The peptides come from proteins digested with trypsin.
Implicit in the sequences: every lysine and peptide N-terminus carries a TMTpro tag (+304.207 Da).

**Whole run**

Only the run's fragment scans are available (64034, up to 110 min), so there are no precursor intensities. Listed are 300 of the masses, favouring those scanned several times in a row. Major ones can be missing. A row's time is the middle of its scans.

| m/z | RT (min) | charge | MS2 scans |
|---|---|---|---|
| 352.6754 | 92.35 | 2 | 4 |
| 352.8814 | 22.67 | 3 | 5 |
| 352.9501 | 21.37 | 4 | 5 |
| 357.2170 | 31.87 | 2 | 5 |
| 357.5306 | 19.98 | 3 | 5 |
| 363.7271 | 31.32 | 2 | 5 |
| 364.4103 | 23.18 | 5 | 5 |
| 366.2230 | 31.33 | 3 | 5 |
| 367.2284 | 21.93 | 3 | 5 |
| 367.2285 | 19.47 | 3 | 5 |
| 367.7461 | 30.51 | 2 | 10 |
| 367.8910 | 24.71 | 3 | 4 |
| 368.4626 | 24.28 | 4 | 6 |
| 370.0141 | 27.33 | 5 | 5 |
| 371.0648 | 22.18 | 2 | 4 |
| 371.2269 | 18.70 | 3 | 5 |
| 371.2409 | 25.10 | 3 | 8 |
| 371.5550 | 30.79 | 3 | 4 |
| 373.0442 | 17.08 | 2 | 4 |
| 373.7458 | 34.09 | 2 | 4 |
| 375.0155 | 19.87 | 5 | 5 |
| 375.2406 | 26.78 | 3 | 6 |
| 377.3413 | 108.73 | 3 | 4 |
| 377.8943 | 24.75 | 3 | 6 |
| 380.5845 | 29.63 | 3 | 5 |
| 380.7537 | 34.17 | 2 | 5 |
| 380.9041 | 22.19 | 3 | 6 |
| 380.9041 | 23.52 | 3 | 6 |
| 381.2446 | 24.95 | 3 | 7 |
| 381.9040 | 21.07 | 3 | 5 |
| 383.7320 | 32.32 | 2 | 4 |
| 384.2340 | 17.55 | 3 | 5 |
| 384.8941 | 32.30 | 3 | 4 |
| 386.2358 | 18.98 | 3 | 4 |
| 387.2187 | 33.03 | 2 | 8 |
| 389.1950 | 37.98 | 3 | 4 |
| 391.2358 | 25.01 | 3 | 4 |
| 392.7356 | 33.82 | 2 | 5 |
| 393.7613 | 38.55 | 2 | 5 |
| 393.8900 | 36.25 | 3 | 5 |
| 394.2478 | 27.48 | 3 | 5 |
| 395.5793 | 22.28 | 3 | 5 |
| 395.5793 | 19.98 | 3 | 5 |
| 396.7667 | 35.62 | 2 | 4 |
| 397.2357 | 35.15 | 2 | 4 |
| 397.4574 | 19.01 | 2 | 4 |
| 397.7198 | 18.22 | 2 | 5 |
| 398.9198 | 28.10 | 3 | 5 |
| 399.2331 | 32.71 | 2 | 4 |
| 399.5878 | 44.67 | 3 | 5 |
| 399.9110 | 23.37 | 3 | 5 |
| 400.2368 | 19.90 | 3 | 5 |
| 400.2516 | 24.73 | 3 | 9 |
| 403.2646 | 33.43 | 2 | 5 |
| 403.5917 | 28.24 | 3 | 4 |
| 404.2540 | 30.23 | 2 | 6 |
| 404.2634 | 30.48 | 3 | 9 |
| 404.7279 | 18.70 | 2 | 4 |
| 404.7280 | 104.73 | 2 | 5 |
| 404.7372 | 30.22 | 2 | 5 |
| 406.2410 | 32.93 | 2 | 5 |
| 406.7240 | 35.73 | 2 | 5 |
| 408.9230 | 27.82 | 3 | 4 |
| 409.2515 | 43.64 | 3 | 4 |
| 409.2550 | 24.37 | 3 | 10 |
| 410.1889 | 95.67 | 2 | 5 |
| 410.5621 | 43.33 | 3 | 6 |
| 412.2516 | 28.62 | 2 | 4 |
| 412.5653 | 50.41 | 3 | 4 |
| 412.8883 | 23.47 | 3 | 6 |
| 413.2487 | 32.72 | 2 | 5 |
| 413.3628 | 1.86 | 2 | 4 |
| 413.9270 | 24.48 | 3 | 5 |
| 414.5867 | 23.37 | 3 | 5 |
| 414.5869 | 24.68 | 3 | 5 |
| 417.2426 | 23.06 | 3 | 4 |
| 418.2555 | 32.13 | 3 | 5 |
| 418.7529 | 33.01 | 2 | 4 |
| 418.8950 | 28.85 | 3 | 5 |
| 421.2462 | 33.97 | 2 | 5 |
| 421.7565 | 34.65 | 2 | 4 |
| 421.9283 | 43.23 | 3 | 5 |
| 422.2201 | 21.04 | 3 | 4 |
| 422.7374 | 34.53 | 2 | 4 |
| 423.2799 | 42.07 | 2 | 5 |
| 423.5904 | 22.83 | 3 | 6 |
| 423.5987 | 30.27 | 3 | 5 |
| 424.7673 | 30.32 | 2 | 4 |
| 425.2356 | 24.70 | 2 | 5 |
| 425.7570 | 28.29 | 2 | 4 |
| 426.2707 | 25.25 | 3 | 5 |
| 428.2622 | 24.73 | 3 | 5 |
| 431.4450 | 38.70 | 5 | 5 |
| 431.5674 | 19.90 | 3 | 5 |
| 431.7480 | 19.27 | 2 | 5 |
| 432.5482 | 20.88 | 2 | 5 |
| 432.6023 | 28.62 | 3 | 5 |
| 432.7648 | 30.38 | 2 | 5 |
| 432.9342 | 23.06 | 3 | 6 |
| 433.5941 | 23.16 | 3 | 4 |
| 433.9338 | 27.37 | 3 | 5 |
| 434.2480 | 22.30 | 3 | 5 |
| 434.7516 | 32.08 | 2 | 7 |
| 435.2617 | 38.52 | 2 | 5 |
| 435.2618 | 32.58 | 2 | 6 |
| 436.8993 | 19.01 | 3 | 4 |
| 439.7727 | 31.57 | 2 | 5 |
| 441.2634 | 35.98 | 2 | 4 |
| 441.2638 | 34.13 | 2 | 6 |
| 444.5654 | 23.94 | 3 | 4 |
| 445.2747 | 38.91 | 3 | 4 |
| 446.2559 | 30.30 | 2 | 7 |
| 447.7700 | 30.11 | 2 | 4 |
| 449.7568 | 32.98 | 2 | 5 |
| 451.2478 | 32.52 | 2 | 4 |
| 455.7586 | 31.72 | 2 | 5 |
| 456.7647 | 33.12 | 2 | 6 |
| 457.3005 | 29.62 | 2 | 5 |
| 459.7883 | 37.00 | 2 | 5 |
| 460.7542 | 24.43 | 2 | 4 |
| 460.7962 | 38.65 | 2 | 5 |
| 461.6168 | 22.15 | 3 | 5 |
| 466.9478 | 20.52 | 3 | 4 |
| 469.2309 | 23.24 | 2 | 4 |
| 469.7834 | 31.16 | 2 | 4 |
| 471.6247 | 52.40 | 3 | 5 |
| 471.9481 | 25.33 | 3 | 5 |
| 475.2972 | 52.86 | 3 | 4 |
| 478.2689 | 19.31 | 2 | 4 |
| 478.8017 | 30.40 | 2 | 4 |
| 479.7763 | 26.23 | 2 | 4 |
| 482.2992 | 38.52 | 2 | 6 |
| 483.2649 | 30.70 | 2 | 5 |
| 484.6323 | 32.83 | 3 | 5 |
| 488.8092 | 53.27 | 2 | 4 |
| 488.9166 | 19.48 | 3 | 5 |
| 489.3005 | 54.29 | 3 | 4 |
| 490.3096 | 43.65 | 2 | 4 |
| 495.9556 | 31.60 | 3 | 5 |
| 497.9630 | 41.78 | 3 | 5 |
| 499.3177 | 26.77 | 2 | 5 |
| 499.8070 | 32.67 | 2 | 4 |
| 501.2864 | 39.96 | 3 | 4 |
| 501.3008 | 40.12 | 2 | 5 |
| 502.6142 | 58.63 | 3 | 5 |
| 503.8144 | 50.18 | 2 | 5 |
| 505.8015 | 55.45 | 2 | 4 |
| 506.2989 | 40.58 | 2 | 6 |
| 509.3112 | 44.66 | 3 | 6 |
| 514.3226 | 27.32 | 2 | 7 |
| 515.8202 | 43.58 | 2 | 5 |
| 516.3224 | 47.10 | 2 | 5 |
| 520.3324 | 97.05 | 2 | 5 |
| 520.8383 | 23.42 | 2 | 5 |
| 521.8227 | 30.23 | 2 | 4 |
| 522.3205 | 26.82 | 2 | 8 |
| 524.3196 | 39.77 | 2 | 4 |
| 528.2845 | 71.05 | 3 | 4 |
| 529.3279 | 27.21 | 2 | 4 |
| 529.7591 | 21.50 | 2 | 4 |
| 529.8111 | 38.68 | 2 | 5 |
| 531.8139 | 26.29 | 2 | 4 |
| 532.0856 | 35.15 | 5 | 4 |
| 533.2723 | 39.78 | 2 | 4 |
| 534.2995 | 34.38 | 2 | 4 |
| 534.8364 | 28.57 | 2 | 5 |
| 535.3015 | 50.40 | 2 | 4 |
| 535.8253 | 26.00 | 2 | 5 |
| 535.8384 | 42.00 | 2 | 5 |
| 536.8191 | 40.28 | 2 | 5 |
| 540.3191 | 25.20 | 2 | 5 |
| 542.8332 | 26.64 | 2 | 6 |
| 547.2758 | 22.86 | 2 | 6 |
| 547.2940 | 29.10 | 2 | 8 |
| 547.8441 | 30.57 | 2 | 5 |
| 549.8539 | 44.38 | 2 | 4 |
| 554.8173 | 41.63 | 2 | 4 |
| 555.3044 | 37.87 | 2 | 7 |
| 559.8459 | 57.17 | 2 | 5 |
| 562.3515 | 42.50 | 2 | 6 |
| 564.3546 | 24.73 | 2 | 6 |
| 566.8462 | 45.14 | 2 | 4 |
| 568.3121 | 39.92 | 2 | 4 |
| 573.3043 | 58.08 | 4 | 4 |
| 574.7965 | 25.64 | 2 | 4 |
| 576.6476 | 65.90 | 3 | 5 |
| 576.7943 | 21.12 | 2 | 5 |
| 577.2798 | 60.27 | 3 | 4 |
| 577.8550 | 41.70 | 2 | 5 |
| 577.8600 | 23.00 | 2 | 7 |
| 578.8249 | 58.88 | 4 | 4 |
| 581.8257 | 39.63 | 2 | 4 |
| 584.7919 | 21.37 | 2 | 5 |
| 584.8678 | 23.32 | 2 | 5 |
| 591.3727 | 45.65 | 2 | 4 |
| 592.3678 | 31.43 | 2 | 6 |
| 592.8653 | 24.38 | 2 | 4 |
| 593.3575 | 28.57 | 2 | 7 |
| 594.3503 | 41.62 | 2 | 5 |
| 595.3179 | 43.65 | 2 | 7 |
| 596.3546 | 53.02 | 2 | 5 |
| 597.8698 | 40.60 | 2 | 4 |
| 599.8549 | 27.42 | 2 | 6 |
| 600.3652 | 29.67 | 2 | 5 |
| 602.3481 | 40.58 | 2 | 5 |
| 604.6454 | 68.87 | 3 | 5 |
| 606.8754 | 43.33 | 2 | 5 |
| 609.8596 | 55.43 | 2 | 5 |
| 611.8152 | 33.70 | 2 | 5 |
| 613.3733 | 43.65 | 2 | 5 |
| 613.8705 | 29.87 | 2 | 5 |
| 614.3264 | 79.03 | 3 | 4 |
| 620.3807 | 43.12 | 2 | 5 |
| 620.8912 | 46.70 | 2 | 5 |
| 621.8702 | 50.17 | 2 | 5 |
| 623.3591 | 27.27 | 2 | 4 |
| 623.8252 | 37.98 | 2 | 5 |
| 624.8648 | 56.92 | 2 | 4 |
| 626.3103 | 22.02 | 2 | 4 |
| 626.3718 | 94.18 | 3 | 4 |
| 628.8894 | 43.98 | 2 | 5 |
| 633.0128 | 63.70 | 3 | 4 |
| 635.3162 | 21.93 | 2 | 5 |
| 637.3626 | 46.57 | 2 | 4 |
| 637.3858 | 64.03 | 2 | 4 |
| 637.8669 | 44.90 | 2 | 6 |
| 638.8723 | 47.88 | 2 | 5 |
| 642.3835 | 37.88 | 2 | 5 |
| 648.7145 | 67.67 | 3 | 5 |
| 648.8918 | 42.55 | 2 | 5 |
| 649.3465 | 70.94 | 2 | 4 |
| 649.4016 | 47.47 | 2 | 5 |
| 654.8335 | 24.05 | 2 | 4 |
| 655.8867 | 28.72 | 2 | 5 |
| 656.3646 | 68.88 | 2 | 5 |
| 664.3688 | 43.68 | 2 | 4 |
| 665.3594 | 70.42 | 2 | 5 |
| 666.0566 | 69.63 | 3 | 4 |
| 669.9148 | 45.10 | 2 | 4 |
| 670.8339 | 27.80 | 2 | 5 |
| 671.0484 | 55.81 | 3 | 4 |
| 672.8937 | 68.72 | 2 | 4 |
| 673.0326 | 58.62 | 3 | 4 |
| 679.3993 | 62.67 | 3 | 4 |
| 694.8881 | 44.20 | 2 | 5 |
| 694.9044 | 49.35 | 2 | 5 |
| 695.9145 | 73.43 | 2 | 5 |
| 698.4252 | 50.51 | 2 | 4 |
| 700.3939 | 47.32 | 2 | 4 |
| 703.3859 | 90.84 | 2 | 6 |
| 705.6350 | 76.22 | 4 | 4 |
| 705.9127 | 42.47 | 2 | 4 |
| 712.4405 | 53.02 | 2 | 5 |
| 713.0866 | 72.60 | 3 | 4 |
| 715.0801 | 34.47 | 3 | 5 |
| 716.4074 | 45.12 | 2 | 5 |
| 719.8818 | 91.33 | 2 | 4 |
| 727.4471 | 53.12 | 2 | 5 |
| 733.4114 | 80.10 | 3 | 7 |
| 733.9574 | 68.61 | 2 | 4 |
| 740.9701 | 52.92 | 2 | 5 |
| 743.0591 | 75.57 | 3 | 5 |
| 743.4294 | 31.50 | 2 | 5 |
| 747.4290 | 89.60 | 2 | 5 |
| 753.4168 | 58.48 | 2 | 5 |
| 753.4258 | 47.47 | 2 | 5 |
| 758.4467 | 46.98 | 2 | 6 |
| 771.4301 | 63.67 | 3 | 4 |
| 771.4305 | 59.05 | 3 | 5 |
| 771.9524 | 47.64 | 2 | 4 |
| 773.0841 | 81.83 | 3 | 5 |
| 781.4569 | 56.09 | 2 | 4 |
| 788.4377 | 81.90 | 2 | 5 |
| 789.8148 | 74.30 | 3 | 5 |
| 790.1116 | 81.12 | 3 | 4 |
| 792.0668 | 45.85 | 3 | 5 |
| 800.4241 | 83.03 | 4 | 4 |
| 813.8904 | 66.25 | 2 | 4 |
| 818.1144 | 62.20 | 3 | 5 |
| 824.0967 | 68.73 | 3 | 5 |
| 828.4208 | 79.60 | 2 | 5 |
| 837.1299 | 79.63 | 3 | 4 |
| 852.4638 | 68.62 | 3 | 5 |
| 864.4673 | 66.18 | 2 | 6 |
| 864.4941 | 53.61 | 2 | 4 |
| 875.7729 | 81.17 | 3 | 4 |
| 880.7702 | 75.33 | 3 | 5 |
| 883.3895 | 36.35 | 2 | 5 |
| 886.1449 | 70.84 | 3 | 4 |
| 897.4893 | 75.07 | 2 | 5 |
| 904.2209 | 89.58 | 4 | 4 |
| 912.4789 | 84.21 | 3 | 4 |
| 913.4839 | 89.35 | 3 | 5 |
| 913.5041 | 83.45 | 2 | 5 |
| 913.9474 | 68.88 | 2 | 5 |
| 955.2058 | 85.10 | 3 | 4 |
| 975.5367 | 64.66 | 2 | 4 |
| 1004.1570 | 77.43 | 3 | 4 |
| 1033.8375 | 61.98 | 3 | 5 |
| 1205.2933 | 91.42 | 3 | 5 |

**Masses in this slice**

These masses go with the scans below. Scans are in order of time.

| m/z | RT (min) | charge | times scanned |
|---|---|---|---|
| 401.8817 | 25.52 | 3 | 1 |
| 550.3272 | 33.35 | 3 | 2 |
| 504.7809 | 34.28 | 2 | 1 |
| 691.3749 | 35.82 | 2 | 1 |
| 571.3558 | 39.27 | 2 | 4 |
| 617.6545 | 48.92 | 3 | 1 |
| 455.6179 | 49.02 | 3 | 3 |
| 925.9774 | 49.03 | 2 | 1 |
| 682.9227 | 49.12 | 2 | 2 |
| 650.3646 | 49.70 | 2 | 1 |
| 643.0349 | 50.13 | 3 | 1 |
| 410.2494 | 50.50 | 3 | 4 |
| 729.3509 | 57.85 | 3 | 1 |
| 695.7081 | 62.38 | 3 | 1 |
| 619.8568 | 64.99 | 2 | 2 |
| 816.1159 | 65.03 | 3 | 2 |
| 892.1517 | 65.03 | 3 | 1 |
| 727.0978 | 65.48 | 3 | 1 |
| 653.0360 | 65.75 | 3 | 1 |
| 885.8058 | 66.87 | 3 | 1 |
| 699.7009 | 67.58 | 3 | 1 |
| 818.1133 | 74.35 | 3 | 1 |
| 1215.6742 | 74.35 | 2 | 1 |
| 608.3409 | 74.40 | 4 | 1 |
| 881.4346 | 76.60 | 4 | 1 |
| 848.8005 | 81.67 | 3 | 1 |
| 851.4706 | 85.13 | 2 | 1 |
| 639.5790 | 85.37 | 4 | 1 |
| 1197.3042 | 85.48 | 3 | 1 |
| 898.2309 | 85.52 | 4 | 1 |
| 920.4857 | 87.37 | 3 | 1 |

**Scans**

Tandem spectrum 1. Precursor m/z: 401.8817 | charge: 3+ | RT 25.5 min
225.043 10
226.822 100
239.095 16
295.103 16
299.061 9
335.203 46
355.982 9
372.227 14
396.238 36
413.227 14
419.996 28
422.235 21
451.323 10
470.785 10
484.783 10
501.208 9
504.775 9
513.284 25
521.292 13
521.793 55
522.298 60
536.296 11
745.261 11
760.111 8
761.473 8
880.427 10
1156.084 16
Marked peaks: no ion series assigned
Proposed peptide: unidentified

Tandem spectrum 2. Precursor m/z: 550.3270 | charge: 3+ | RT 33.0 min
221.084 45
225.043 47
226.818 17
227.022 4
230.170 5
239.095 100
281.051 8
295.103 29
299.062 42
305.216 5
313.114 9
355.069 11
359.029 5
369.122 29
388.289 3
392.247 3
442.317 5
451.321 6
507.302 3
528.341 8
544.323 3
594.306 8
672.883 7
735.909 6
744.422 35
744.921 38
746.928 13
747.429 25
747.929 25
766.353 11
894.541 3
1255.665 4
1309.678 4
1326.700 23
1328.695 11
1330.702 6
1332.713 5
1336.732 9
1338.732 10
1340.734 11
Marked peaks:
451.321	y1 +K
442.317	y2^2 +K
528.341	y4^2 +GD
392.247	b1 +S
594.306	b3 +SD
766.353	b5 +GD
544.323	parent-H2O^3
305.216	tag ion
Proposed peptide: SSDGDKK (high, 90%)

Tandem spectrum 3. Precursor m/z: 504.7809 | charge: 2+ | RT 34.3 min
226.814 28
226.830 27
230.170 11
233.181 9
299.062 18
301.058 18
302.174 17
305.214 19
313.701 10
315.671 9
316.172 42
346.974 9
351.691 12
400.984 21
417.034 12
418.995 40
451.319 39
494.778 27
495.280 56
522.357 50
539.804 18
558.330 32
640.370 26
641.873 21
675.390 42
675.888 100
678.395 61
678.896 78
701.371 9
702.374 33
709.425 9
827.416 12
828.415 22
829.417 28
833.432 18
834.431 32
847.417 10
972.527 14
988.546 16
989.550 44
Marked peaks: no ion series assigned
Proposed peptide: unknown

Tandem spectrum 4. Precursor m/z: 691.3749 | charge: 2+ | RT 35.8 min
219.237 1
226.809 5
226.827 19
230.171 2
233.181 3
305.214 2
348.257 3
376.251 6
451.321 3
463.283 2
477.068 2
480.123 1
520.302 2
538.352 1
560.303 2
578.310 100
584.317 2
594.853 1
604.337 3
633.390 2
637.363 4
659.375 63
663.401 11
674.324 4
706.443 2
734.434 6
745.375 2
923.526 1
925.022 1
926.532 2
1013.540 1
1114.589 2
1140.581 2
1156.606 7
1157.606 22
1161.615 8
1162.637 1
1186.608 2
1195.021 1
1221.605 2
Marked peaks: no ion series assigned
Proposed peptide: no confident match

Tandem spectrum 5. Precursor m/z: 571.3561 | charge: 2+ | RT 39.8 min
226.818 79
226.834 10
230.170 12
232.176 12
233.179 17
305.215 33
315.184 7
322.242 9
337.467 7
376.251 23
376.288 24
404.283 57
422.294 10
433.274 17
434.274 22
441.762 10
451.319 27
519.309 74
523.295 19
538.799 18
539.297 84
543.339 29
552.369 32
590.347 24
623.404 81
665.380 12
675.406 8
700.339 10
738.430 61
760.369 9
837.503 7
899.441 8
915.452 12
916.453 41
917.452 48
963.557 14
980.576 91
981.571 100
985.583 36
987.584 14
Marked peaks: no ion series assigned
Proposed peptide: unassigned

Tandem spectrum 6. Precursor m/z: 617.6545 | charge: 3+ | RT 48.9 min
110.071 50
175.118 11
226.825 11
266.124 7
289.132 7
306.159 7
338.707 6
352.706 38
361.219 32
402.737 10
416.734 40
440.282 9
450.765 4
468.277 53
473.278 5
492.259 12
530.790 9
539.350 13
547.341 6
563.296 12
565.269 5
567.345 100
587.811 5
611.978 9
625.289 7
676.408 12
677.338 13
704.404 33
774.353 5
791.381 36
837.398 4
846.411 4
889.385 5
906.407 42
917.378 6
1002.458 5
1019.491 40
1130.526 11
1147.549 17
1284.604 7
Marked peaks:
175.118	y1 +R
306.159	y2 +M
492.259	y4 +SV
563.296	y5 +A
677.338	y6 +N
791.381	y7 +N
906.407	y8 +D
1019.491	y9 +L
1147.549	y10 +Q
1284.604	y11 +H
468.277	b1 +Y
567.345	b2 +V
704.404	b3 +H
352.706	b3^2
416.734	b4^2 +Q
473.278	b5^2 +L
530.790	b6^2 +D
587.811	b7^2 +N
289.132	y2-NH3
774.353	y7-NH3
889.385	y8-NH3
1002.458	y9-NH3
1130.526	y10-NH3
565.269	y10-H2O^2
440.282	a1
539.350	a2
676.408	a3
611.978	parent-NH3^3
266.124	int HQ
110.071	Imm-H
Proposed peptide: YVHQLDNNASVMR (very high, 99%)

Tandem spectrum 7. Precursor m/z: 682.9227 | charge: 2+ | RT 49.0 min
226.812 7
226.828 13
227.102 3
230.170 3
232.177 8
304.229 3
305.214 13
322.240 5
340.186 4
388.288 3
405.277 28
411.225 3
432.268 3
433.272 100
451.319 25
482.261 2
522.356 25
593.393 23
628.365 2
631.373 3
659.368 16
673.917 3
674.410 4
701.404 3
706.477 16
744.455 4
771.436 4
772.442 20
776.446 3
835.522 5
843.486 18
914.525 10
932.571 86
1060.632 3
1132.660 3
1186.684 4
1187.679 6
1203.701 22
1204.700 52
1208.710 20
Marked peaks:
451.319	y1 +K
522.356	y2 +A
593.393	y3 +A
706.477	y4 +L
835.522	y5 +E
932.571	y6 +P
433.272	b1 +Q
659.368	b3 +PE
843.486	b5 +LA
914.525	b6 +A
405.277	a1
631.373	a3
673.917	parent-H2O^2
674.410	parent-NH3^2
227.102	int PE
340.186	int PEL
411.225	int PELA
482.261	int PELAA
305.214	tag ion
Proposed peptide: QPELAAK (high, 95%)

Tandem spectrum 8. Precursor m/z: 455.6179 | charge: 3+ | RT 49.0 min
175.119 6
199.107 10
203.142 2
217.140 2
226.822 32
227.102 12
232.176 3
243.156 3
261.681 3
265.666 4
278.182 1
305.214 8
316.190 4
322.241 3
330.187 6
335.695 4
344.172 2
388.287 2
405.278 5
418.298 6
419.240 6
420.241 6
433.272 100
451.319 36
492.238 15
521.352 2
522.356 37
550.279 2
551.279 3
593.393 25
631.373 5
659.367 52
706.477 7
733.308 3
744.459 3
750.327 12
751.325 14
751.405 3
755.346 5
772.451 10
The same neutral mass as scan 7, in a different charge state and at about the same time. The peaks in common include that scan's b1, b3, y1, y2, y3 and y4.
Marked peaks:
451.319	y1 +K
522.356	y2 +A
261.681	y2^2
593.393	y3 +A
706.477	y4 +L
433.272	b1 +Q
659.367	b3 +PE
772.451	b4 +L
405.278	a1
631.373	a3
744.459	a4
199.107	int PE-CO
227.102	int PE
305.214	tag ion
Proposed peptide: QPELAAK (high, 95%)

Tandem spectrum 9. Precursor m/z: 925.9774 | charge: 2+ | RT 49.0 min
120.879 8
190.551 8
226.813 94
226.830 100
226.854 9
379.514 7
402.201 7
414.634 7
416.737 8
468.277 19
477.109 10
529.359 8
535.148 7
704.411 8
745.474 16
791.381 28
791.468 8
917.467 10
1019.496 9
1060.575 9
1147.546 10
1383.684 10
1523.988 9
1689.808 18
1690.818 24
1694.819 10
Same neutral mass as scan 6, in a different charge state and at about the same time. Shared peaks include scan 6's b1, b3, y7, y9 and y10.
Marked peaks:
791.381	y7
1019.496	y9 +LD
1147.546	y10 +Q
1383.684	y12 +VH
468.277	b1 +Y
704.411	b3 +VH
1060.575	b6 +QLD
917.467	parent-NH3^2
Proposed peptide: YVHQLDNNASVMR (high, 90%)

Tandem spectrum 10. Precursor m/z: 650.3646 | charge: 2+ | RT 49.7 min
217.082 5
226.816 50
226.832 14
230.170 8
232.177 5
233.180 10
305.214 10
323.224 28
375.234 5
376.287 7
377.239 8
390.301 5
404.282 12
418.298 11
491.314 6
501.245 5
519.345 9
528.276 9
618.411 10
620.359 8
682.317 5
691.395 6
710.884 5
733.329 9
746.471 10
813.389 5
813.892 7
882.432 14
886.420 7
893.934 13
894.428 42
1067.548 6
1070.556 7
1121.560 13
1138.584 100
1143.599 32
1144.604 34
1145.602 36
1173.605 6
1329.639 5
Marked peaks:
682.317	y5
882.432	y7 +TV
418.298	b1 +I
519.345	b2 +T
618.411	b3 +V
746.471	b4 +Q
390.301	a1
305.214	tag ion
Proposed peptide: ITVQYSQ[Deamidated]R (low, 50%); anything else (low, 50%)

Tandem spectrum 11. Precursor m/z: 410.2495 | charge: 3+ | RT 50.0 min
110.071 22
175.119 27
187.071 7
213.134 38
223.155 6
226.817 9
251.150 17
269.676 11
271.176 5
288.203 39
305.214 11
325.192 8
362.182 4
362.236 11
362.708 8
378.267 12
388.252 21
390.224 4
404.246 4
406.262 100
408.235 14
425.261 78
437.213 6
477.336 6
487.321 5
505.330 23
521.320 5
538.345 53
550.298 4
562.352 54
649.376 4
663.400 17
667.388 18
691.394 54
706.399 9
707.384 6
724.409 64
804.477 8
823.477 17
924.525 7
Marked peaks:
175.119	y1 +R
288.203	y2 +L
425.261	y3 +H
213.134	y3^2
538.345	y4 +L
269.676	y4^2
667.388	y5 +E
724.409	y6 +G
362.708	y6^2
823.477	y7 +V
406.262	b1 +T
505.330	b2 +V
562.352	b3 +G
691.394	b4 +E
804.477	b5 +L
271.176	y2-NH3
408.235	y3-NH3
521.320	y4-NH3
649.376	y5-H2O
325.192	y5-H2O^2
706.399	y6-H2O
707.384	y6-NH3
487.321	b2-H2O
378.267	a1
477.336	a2
663.400	a4
404.246	parent-H2O^3
187.071	int GE
223.155	int LH-CO
251.150	int LH
437.213	int GELH
110.071	Imm-H
305.214	tag ion
Proposed peptide: TVGELHLR (very high, 99%)

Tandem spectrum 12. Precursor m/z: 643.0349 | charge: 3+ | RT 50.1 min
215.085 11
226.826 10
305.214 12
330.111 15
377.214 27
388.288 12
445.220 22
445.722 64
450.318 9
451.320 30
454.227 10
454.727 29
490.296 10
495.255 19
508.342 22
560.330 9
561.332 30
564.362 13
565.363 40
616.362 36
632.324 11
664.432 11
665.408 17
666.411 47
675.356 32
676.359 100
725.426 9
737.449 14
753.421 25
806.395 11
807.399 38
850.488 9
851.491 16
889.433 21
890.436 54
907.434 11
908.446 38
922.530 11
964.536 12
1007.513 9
Marked peaks:
451.320	y1 +K
508.342	y2 +G
664.432	y4 +GV
964.536	y8
616.362	b3 +PVD
753.421	b4 +H
377.214	b4^2
725.426	a4
305.214	tag ion
Proposed peptide: PVDHPLGGGEGVGK (very high, 98%)

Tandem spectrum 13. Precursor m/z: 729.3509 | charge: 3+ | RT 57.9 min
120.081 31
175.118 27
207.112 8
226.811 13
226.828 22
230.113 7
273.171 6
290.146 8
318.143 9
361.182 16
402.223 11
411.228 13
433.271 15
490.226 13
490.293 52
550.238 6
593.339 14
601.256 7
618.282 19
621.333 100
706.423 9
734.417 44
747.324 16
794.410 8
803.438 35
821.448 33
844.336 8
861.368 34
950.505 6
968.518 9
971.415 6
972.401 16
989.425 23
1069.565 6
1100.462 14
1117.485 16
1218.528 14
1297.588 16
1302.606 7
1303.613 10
Marked peaks:
175.118	y1 +R
290.146	y2 +D
361.182	y3 +A
490.226	y4 +E
618.282	y5 +Q
747.324	y6 +E
861.368	y7 +N
989.425	y8 +Q
1117.485	y9 +Q
1218.528	y10 +T
433.271	b1 +Q
490.293	b2 +G
621.333	b3 +M
734.417	b4 +I
821.448	b5 +S
968.518	b6 +F
1069.565	b7 +T
601.256	y5-NH3
844.336	y7-NH3
971.415	y8-H2O
972.401	y8-NH3
1100.462	y9-NH3
550.238	y9-H2O^2
803.438	b5-H2O
950.505	b6-H2O
593.339	a3
706.423	a4
230.113	int TQ
120.081	Imm-F
Proposed peptide: QGMISFTQQNEQEADR (very high, 99%)

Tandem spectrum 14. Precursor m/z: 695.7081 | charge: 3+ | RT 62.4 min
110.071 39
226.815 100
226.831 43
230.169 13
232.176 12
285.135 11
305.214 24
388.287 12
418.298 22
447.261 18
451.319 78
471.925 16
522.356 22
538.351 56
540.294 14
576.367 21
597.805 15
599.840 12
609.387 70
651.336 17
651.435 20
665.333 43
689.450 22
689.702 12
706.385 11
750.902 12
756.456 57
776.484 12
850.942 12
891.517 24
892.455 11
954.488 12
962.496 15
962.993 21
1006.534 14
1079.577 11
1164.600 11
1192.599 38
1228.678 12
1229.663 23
Marked peaks:
451.319	y1 +K
522.356	y2 +A
609.387	y3 +S
756.456	y4 +F
447.261	y5^2 +H
1079.577	y7 +GE
540.294	y7^2
597.805	y8^2 +N[Deamidated]
418.298	b1 +I
576.367	b3 +SA
689.450	b4 +L
776.484	b5 +S
891.517	b6 +D
1006.534	b7 +N[Deamidated]
1192.599	b9 +GE
665.333	b10^2 +H
1164.600	a9
689.702	parent-H2O^3
285.135	int HF
110.071	Imm-H
305.214	tag ion
Proposed peptide: ISALSDN[Deamidated]GEHFSAK (very high, 99%)

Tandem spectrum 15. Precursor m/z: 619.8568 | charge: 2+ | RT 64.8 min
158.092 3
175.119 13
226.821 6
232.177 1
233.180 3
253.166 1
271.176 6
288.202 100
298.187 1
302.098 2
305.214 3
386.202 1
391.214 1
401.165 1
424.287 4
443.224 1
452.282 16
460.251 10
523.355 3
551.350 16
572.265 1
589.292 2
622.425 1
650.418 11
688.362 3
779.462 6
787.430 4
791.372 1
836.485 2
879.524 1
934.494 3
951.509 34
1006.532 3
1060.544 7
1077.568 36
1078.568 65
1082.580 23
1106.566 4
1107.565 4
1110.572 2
Marked peaks:
175.119	y1 +R
288.202	y2 +L
460.251	y4 +GD
589.292	y5 +E
688.362	y6 +V
787.430	y7 +V
452.282	b1 +F
551.350	b2 +V
650.418	b3 +V
779.462	b4 +E
836.485	b5 +G
951.509	b6 +D
158.092	y1-NH3
271.176	y2-NH3
386.202	y3-NH3
443.224	y4-NH3
572.265	y5-NH3
424.287	a1
523.355	a2
622.425	a3
302.098	int EGD
401.165	int VEGD
305.214	tag ion
Proposed peptide: FVVEGDLR (very high, 99%)

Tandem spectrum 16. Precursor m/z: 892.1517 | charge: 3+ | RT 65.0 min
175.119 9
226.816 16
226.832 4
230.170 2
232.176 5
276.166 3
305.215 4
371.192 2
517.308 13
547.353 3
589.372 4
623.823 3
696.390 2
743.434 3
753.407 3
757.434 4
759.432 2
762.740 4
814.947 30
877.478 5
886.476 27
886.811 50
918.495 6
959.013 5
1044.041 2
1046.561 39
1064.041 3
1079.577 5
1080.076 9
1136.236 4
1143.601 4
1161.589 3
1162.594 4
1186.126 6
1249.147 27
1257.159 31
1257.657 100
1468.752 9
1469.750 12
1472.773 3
Marked peaks:
175.119	y1 +R
276.166	y2 +T
517.308	y4 +QI
759.432	y6 +IE
1046.561	y8 +WT
1161.589	y9 +D
589.372	b2 +QR
918.495	b5 +EAE
757.434	b7^2 +YK
814.947	b8^2 +D
1079.577	b12^2
1143.601	b13^2 +Q
886.476	parent-NH3^3
371.192	int IEQ
305.215	tag ion
886.811	parent-NH3^3+i
1080.076	b12^2+i
1162.594	y9+i
Proposed peptide: QREAEYKDWTIEQITR (very high, 99%)

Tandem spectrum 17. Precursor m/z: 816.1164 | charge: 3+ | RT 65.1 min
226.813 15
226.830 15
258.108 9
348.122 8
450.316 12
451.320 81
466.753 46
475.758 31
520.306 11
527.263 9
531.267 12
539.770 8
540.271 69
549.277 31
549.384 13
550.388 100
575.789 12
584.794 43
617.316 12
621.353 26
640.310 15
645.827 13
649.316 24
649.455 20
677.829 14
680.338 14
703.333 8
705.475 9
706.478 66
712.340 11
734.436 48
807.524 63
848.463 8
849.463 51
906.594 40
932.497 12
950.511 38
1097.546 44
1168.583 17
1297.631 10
Marked peaks:
451.320	y1 +K
550.388	y2 +V
649.455	y3 +V
706.478	y4 +G
807.524	y5 +T
906.594	y6 +V
520.306	b2 +SQ
621.353	b3 +T
734.436	b4 +L
849.463	b5 +D
950.511	b6 +T
1097.546	b7 +M[Oxidation]
1168.583	b8 +A
1297.631	b9 +E
932.497	b6-H2O
258.108	int AEG
348.122	int M[Oxidation]AE
Proposed peptide: SQTLDTM[Oxidation]AEGSVVTGVVK (very high, 99%)

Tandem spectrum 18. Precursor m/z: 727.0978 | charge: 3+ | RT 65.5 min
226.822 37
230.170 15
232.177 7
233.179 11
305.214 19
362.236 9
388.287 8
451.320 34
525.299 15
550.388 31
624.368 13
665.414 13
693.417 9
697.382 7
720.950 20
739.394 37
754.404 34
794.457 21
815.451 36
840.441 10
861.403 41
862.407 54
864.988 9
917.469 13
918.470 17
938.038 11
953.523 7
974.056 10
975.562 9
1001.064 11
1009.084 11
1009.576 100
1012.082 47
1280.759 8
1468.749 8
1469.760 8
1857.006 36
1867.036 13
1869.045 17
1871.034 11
Marked peaks:
451.320	y1 +K
550.388	y2 +V
665.414	y3 +D
794.457	y4 +E
720.950	y7^2 +TLK
362.236	b1 +G
525.299	b2 +Y
624.368	b3 +V
739.394	b4 +D
840.441	b5 +T
953.523	b6 +L
693.417	b7^2 +K
815.451	b9^2 +ED
864.988	b10^2 +V
305.214	tag ion
Proposed peptide: GYVDTLKEDVK (very high, 99%)

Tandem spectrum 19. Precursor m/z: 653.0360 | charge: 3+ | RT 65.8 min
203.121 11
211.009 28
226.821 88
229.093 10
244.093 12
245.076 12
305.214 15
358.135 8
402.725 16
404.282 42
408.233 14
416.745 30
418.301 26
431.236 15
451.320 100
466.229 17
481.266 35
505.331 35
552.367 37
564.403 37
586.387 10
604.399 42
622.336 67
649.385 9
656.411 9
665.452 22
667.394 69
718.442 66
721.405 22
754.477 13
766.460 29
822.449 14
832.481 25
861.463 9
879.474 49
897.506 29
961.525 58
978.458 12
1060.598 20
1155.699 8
Marked peaks:
451.320	y1 +K
552.367	y2 +T
667.394	y3 +D
766.460	y4 +V
897.506	y5 +M
418.301	b1 +I
505.331	b2 +S
604.399	b3 +V
718.442	b4 +N
832.481	b5 +N
961.525	b6 +E
1060.598	b7 +V
649.385	y3-H2O
586.387	b3-H2O
229.093	int NN
244.093	int NE
358.135	int NNE
305.214	tag ion
Proposed peptide: ISVNNEVMVDTK (very high, 99%)

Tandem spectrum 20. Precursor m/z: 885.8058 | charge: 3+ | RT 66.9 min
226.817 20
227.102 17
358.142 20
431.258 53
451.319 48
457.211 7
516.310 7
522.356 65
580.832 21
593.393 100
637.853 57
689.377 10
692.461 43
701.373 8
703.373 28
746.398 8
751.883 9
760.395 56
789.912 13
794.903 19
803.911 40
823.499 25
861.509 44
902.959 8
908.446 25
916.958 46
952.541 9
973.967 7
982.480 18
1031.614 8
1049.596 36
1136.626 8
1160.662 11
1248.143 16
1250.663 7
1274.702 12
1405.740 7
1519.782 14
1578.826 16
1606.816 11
Marked peaks:
451.319	y1 +K
522.356	y2 +A
593.393	y3 +A
692.461	y4 +V
823.499	y5 +M
952.541	y6 +E
1049.596	y7 +P
1136.626	y8 +S
1250.663	y9 +N
861.509	b5
431.258	b5^2
1031.614	b7 +GL
516.310	b7^2
1160.662	b8 +E
580.832	b8^2
1274.702	b9 +N
637.853	b9^2
1405.740	b10 +M
703.373	b10^2
1519.782	b11 +N
760.395	b11^2
1606.816	b12 +S
803.911	b12^2
916.958	b14^2 +PE
982.480	b15^2 +M
751.883	b11-NH3^2
794.903	b12-H2O^2
908.446	b14-NH3^2
973.967	b15-NH3^2
1578.826	a12
227.102	int PE
358.142	int PEM
457.211	int PEMV
Proposed peptide: RATIDGLENMNSPEMVAAK (very high, 99%)

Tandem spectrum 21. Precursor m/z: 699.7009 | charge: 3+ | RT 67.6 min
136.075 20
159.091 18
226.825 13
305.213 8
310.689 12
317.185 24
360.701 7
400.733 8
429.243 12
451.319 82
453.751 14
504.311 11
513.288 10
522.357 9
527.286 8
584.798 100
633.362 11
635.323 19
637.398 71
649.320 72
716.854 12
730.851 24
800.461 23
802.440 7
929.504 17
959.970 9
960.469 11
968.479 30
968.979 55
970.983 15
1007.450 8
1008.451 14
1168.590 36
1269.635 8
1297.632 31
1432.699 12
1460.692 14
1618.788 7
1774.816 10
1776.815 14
Marked peaks:
451.319	y1 +K
637.398	y2 +W
800.461	y3 +Y
400.733	y3^2
929.504	y4 +E
633.362	b3 +RGD
317.185	b3^2
360.701	b4^2 +S
453.751	b6^2 +VS
527.286	b7^2 +F
1168.590	b8 +D
584.798	b8^2
1297.632	b9 +E
649.320	b9^2
1460.692	b10 +Y
730.851	b10^2
310.689	y2-NH3^2
802.440	b5-NH3
1269.635	a9
1432.699	a10
136.075	Imm-Y
159.091	Imm-W
305.213	tag ion
Proposed peptide: RGDSVSFDEYWK (very high, 99%)

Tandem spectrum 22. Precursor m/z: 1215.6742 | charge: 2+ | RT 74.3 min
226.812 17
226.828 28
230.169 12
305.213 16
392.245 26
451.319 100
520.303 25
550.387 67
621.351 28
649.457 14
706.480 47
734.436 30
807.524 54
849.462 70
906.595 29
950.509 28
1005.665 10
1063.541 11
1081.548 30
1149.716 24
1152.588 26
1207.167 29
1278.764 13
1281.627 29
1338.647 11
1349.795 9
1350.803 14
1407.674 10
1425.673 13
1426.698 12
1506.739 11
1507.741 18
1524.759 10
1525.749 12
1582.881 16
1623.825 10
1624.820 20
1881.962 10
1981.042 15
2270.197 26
Compared with scan 17, this peptide measures about 15.99 Da lighter. The peaks in common include that scan's b5, b6, y1, y2, y3, y4, y5 and y6. Moved by the same mass: scan 17's b7 to 1081.548, b8 to 1152.588, b9 to 1281.627.
Marked peaks:
451.319	y1 +K
550.387	y2 +V
649.457	y3 +V
706.480	y4 +G
807.524	y5 +T
906.595	y6 +V
1005.665	y7 +V
1149.716	y9 +GS
1278.764	y10 +E
1349.795	y11 +A
392.245	b1 +S
520.303	b2 +Q
621.351	b3 +T
734.436	b4 +L
849.462	b5 +D
950.509	b6 +T
1081.548	b7 +M
1152.588	b8 +A
1281.627	b9 +E
1338.647	b10 +G
1425.673	b11 +S
1524.759	b12 +V
1623.825	b13 +V
1063.541	b7-H2O
1407.674	b11-H2O
1506.739	b12-H2O
1207.167	parent-NH3^2
305.213	tag ion
1350.803	y11+i
1507.741	b12-H2O+i
Proposed peptide: SQTLDTMAEGSVVTGVVK (very high, 99%)

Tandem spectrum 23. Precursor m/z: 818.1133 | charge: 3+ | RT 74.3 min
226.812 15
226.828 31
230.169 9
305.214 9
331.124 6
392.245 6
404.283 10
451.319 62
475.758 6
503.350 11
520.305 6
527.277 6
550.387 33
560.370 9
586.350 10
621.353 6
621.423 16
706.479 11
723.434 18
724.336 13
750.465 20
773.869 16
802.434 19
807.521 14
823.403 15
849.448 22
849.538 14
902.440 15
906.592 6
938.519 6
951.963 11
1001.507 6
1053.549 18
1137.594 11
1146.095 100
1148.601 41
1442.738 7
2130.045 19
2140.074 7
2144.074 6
Against scan 22, this peptide measures about 21.98 Da heavier. Recurring here: that scan's b1, b2, b3, y1, y2, y4, y5 and y6.
Marked peaks:
451.319	y1 +K
550.387	y2 +V
706.479	y4 +GV
807.521	y5 +T
906.592	y6 +V
802.434	y13^2
392.245	b1 +S
520.305	b2 +Q
621.353	b3 +T
305.214	tag ion
Proposed peptide: SQTLDTMAEGSVVTGVVK + a sodium ion in place of a proton (+21.982 Da) (site open) (high, 90%)

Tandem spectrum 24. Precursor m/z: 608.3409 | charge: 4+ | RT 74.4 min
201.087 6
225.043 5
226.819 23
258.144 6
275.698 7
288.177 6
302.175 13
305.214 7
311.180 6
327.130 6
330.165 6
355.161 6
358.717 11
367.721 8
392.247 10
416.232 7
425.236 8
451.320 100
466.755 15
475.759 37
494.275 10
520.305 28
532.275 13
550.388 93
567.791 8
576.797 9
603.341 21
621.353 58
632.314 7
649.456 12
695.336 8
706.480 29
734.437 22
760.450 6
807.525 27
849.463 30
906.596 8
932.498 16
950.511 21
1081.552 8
The same neutral mass as scan 22, at another charge and at about the same time. Shared peaks include scan 22's b6, b7, y1, y2, y3, y4, y5 and y6.
Marked peaks:
451.320	y1 +K
550.388	y2 +V
275.698	y2^2
649.456	y3 +V
706.480	y4 +G
807.525	y5 +T
906.596	y6 +V
392.247	b1 +S
520.305	b2 +Q
621.353	b3 +T
734.437	b4 +L
849.463	b5 +D
950.511	b6 +T
1081.552	b7 +M
603.341	b3-H2O
932.498	b6-H2O
201.087	int AE
258.144	int VTG
330.165	int TLD
305.214	tag ion
Proposed peptide: SQTLDTMAEGSVVTGVVK (very high, 99%)

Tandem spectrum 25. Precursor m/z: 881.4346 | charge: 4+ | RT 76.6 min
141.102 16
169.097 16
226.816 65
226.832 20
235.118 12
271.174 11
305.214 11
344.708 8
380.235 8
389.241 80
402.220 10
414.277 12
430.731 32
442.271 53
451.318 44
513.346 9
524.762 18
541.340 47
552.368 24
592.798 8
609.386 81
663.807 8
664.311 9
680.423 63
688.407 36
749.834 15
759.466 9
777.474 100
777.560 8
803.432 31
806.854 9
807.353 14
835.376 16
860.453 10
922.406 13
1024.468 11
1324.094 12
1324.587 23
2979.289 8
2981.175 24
Marked peaks:
451.318	y1 +K
552.368	y2 +T
609.386	y3 +G
680.423	y4 +A
777.474	y5 +P
389.241	y5^2
442.271	b1 +H
541.340	b2 +V
271.174	b2^2
688.407	b3 +F
344.708	b3^2
803.432	b4 +N[Deamidated]
402.220	b4^2
860.453	b5 +G
430.731	b5^2
524.762	b7^2 +MG
663.807	b9^2 +YD
749.834	b11^2 +GD
806.854	b12^2 +N
1324.094	b21^2
759.466	y5-H2O
380.235	y5-H2O^2
414.277	a1
513.346	a2
141.102	int PA-CO
169.097	int PA
235.118	int PH
305.214	tag ion
664.311	b9^2+i
807.353	b12^2+i
1324.587	b21^2+i
Proposed peptide: HVFN[Deamidated]GMGYDGDNISPHLAWDDVPAGTK (very high, 99%)

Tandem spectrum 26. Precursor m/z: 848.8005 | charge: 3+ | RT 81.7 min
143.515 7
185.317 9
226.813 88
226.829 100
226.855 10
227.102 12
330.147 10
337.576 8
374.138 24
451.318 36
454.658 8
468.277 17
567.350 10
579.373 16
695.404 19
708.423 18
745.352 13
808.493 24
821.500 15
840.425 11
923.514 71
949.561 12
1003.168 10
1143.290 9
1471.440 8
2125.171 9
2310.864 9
Marked peaks:
451.318	y1 +K
579.373	y2 +Q
708.423	y3 +E
821.500	y4 +L
949.561	y5 +Q
468.277	b1 +Y
567.350	b2 +V
695.404	b3 +Q
808.493	b4 +I
923.514	b5 +D
227.102	int PE
374.138	int PEM[Oxidation]
Proposed peptide: YVQIDPEM[Oxidation]VTVQLEQK (very high, 99%)

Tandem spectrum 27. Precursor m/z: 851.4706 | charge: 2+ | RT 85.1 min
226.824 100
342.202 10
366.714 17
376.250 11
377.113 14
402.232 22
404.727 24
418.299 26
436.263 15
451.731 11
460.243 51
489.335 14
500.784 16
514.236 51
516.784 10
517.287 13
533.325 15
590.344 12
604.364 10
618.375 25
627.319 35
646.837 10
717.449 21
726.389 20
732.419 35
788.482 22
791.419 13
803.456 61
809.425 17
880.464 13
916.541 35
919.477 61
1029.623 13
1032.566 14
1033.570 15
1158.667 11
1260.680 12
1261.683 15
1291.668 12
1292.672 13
Marked peaks:
418.299	b1 +I
533.325	b2 +N[Deamidated]
590.344	b3 +G
791.419	b5 +SN
919.477	b6 +Q
1032.566	b7 +I
1260.680	b9 +LD
1033.570	b7+i
1261.683	b9+i
Proposed peptide: IN[Deamidated]GSNQILDVINP (very high, 99%)

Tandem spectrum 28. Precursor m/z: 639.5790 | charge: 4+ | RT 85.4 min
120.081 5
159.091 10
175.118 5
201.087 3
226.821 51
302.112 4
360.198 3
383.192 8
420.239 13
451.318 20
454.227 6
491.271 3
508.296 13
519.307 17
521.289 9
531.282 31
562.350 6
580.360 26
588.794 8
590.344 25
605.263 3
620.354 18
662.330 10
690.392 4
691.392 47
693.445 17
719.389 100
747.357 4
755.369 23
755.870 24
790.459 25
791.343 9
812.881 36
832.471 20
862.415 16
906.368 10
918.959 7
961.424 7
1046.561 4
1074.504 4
Marked peaks:
175.118	y1 +R
508.296	y4 +PHV
360.198	y6^2 +PN
531.282	y9^2 +ARD
588.794	y10^2 +D
662.330	y11^2 +F
755.369	y12^2 +W
812.881	y13^2 +D
862.415	y14^2 +V
420.239	b1 +D
519.307	b2 +V
590.344	b3 +A
719.389	b4 +E
832.471	b5 +L
1046.561	b7 +VD
918.959	b13^2
491.271	y4-NH3
562.350	a3
691.392	a4
201.087	int AE
302.112	int DW
120.081	Imm-F
159.091	Imm-W
755.870	y12^2+i
Proposed peptide: DVAELVDWFDARDPNPHVR (very high, 99%)

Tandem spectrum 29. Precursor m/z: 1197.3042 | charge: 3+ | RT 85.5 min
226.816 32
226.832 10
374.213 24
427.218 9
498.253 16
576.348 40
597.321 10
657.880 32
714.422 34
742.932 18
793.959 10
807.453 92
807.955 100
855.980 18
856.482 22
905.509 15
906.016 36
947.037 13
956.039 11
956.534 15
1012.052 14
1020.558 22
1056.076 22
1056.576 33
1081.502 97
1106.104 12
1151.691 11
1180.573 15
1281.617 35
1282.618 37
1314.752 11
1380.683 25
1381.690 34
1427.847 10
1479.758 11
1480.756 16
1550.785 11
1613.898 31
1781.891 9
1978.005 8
Marked peaks:
374.213	y3 +AQR
1081.502	y9
1180.573	y10 +V
1281.617	y11 +T
1380.683	y12 +V
1479.758	y13 +V
1550.785	y14 +A
1151.691	b5
576.348	b5^2
1314.752	b6 +Y
657.880	b6^2
1427.847	b7 +L
714.422	b7^2
742.932	b8^2 +G
1613.898	b9 +E
807.453	b9^2
855.980	b10^2 +P
905.509	b11^2 +V
956.039	b12^2 +T
1020.558	b13^2 +E
1056.076	b14^2 +A
947.037	b12-H2O^2
1012.052	b13-NH3^2
427.218	int EPVT
498.253	int PVTEA
597.321	int PVTEAV
807.955	b9^2+i
856.482	b10^2+i
956.534	b12^2+i
1056.576	b14^2+i
1282.618	y11+i
1381.690	y12+i
1480.756	y13+i
Proposed peptide: KVAEDYLGEPVTEAVVTVPAYFNDAQR (very high, 99%)

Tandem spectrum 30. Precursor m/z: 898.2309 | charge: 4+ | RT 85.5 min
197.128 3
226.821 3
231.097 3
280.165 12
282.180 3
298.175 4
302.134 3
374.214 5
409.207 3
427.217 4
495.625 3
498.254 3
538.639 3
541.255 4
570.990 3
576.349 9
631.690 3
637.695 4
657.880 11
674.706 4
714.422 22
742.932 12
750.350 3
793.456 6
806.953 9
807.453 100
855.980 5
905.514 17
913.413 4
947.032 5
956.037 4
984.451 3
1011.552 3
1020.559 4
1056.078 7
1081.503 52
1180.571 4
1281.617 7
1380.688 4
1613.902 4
Same neutral mass as scan 29, in a different charge state and at about the same time. Shared peaks include scan 29's b12^2, b13^2, b14^2, y3, y9, y10, y11 and y12.
Marked peaks:
374.214	y3 +AQR
750.350	y6 +FND
913.413	y7 +Y
984.451	y8 +A
1081.503	y9 +P
541.255	y9^2
1180.571	y10 +V
1281.617	y11 +T
1380.688	y12 +V
576.349	b5^2
657.880	b6^2 +Y
714.422	b7^2 +L
742.932	b8^2 +G
1613.902	b9 +E
807.453	b9^2
855.980	b10^2 +P
905.514	b11^2 +V
956.037	b12^2 +T
1020.559	b13^2 +E
1056.078	b14^2 +A
947.032	b12-H2O^2
1011.552	b13-H2O^2
197.128	int PV
231.097	int TE
280.165	int PVT-H2O
298.175	int PVT
302.134	int TEA
427.217	int EPVT
498.254	int PVTEA
Proposed peptide: KVAEDYLGEPVTEAVVTVPAYFNDAQR (very high, 99%)

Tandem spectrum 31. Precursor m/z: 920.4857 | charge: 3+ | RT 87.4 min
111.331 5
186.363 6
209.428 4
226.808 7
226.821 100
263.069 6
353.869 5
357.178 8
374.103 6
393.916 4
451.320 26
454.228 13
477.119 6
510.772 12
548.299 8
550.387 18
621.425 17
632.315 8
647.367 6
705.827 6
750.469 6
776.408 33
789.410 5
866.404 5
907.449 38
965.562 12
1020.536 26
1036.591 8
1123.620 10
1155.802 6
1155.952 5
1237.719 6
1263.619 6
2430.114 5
Marked peaks:
451.320	y1 +K
550.387	y2 +V
621.425	y3 +A
750.469	y4 +E
965.562	y6 +TN
1036.591	y7 +A
1123.620	y8 +S
548.299	b3 +AGD
647.367	b4 +V
776.408	b5 +E
907.449	b6 +M
1020.536	b7 +L
1263.619	b9 +QD
263.069	int DM[Oxidation]
357.178	int LQD
Proposed peptide: AGDVEMLQDM[Oxidation]ILSATNEAVK (very high, 99%)

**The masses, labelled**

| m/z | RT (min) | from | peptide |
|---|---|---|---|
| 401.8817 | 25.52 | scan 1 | unknown |
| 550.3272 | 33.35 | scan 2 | SSDGDKK |
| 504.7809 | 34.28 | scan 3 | unknown |
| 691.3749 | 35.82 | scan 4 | unknown |
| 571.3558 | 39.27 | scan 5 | unknown |
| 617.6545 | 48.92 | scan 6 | YVHQLDNNASVMR |
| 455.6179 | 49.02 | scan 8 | QPELAAK |
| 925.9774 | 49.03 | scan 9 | YVHQLDNNASVMR |
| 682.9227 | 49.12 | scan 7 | QPELAAK |
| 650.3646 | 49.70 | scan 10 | ITVQYSQ[Deamidated]R (uncertain) |
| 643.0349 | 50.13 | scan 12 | PVDHPLGGGEGVGK |
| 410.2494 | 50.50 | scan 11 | TVGELHLR |
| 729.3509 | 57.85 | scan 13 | QGMISFTQQNEQEADR |
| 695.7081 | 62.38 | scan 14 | ISALSDN[Deamidated]GEHFSAK |
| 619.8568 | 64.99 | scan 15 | FVVEGDLR |
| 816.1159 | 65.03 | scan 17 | SQTLDTM[Oxidation]AEGSVVTGVVK |
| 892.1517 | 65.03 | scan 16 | QREAEYKDWTIEQITR |
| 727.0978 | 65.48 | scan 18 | GYVDTLKEDVK |
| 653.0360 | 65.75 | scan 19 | ISVNNEVMVDTK |
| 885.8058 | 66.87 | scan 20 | RATIDGLENMNSPEMVAAK |
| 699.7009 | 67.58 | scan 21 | RGDSVSFDEYWK |
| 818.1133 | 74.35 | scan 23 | SQTLDTMAEGSVVTGVVK and a sodium ion in place of a proton (+21.982 Da), position not fixed by the fragments |
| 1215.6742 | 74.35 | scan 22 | SQTLDTMAEGSVVTGVVK |
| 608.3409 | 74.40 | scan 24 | SQTLDTMAEGSVVTGVVK |
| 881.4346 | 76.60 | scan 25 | HVFN[Deamidated]GMGYDGDNISPHLAWDDVPAGTK |
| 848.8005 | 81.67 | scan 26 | YVQIDPEM[Oxidation]VTVQLEQK |
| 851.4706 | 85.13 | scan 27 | IN[Deamidated]GSNQILDVINP |
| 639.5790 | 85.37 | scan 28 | DVAELVDWFDARDPNPHVR |
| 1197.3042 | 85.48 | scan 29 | KVAEDYLGEPVTEAVVTVPAYFNDAQR |
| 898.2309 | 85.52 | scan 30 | KVAEDYLGEPVTEAVVTVPAYFNDAQR |
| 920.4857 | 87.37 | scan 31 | AGDVEMLQDM[Oxidation]ILSATNEAVK |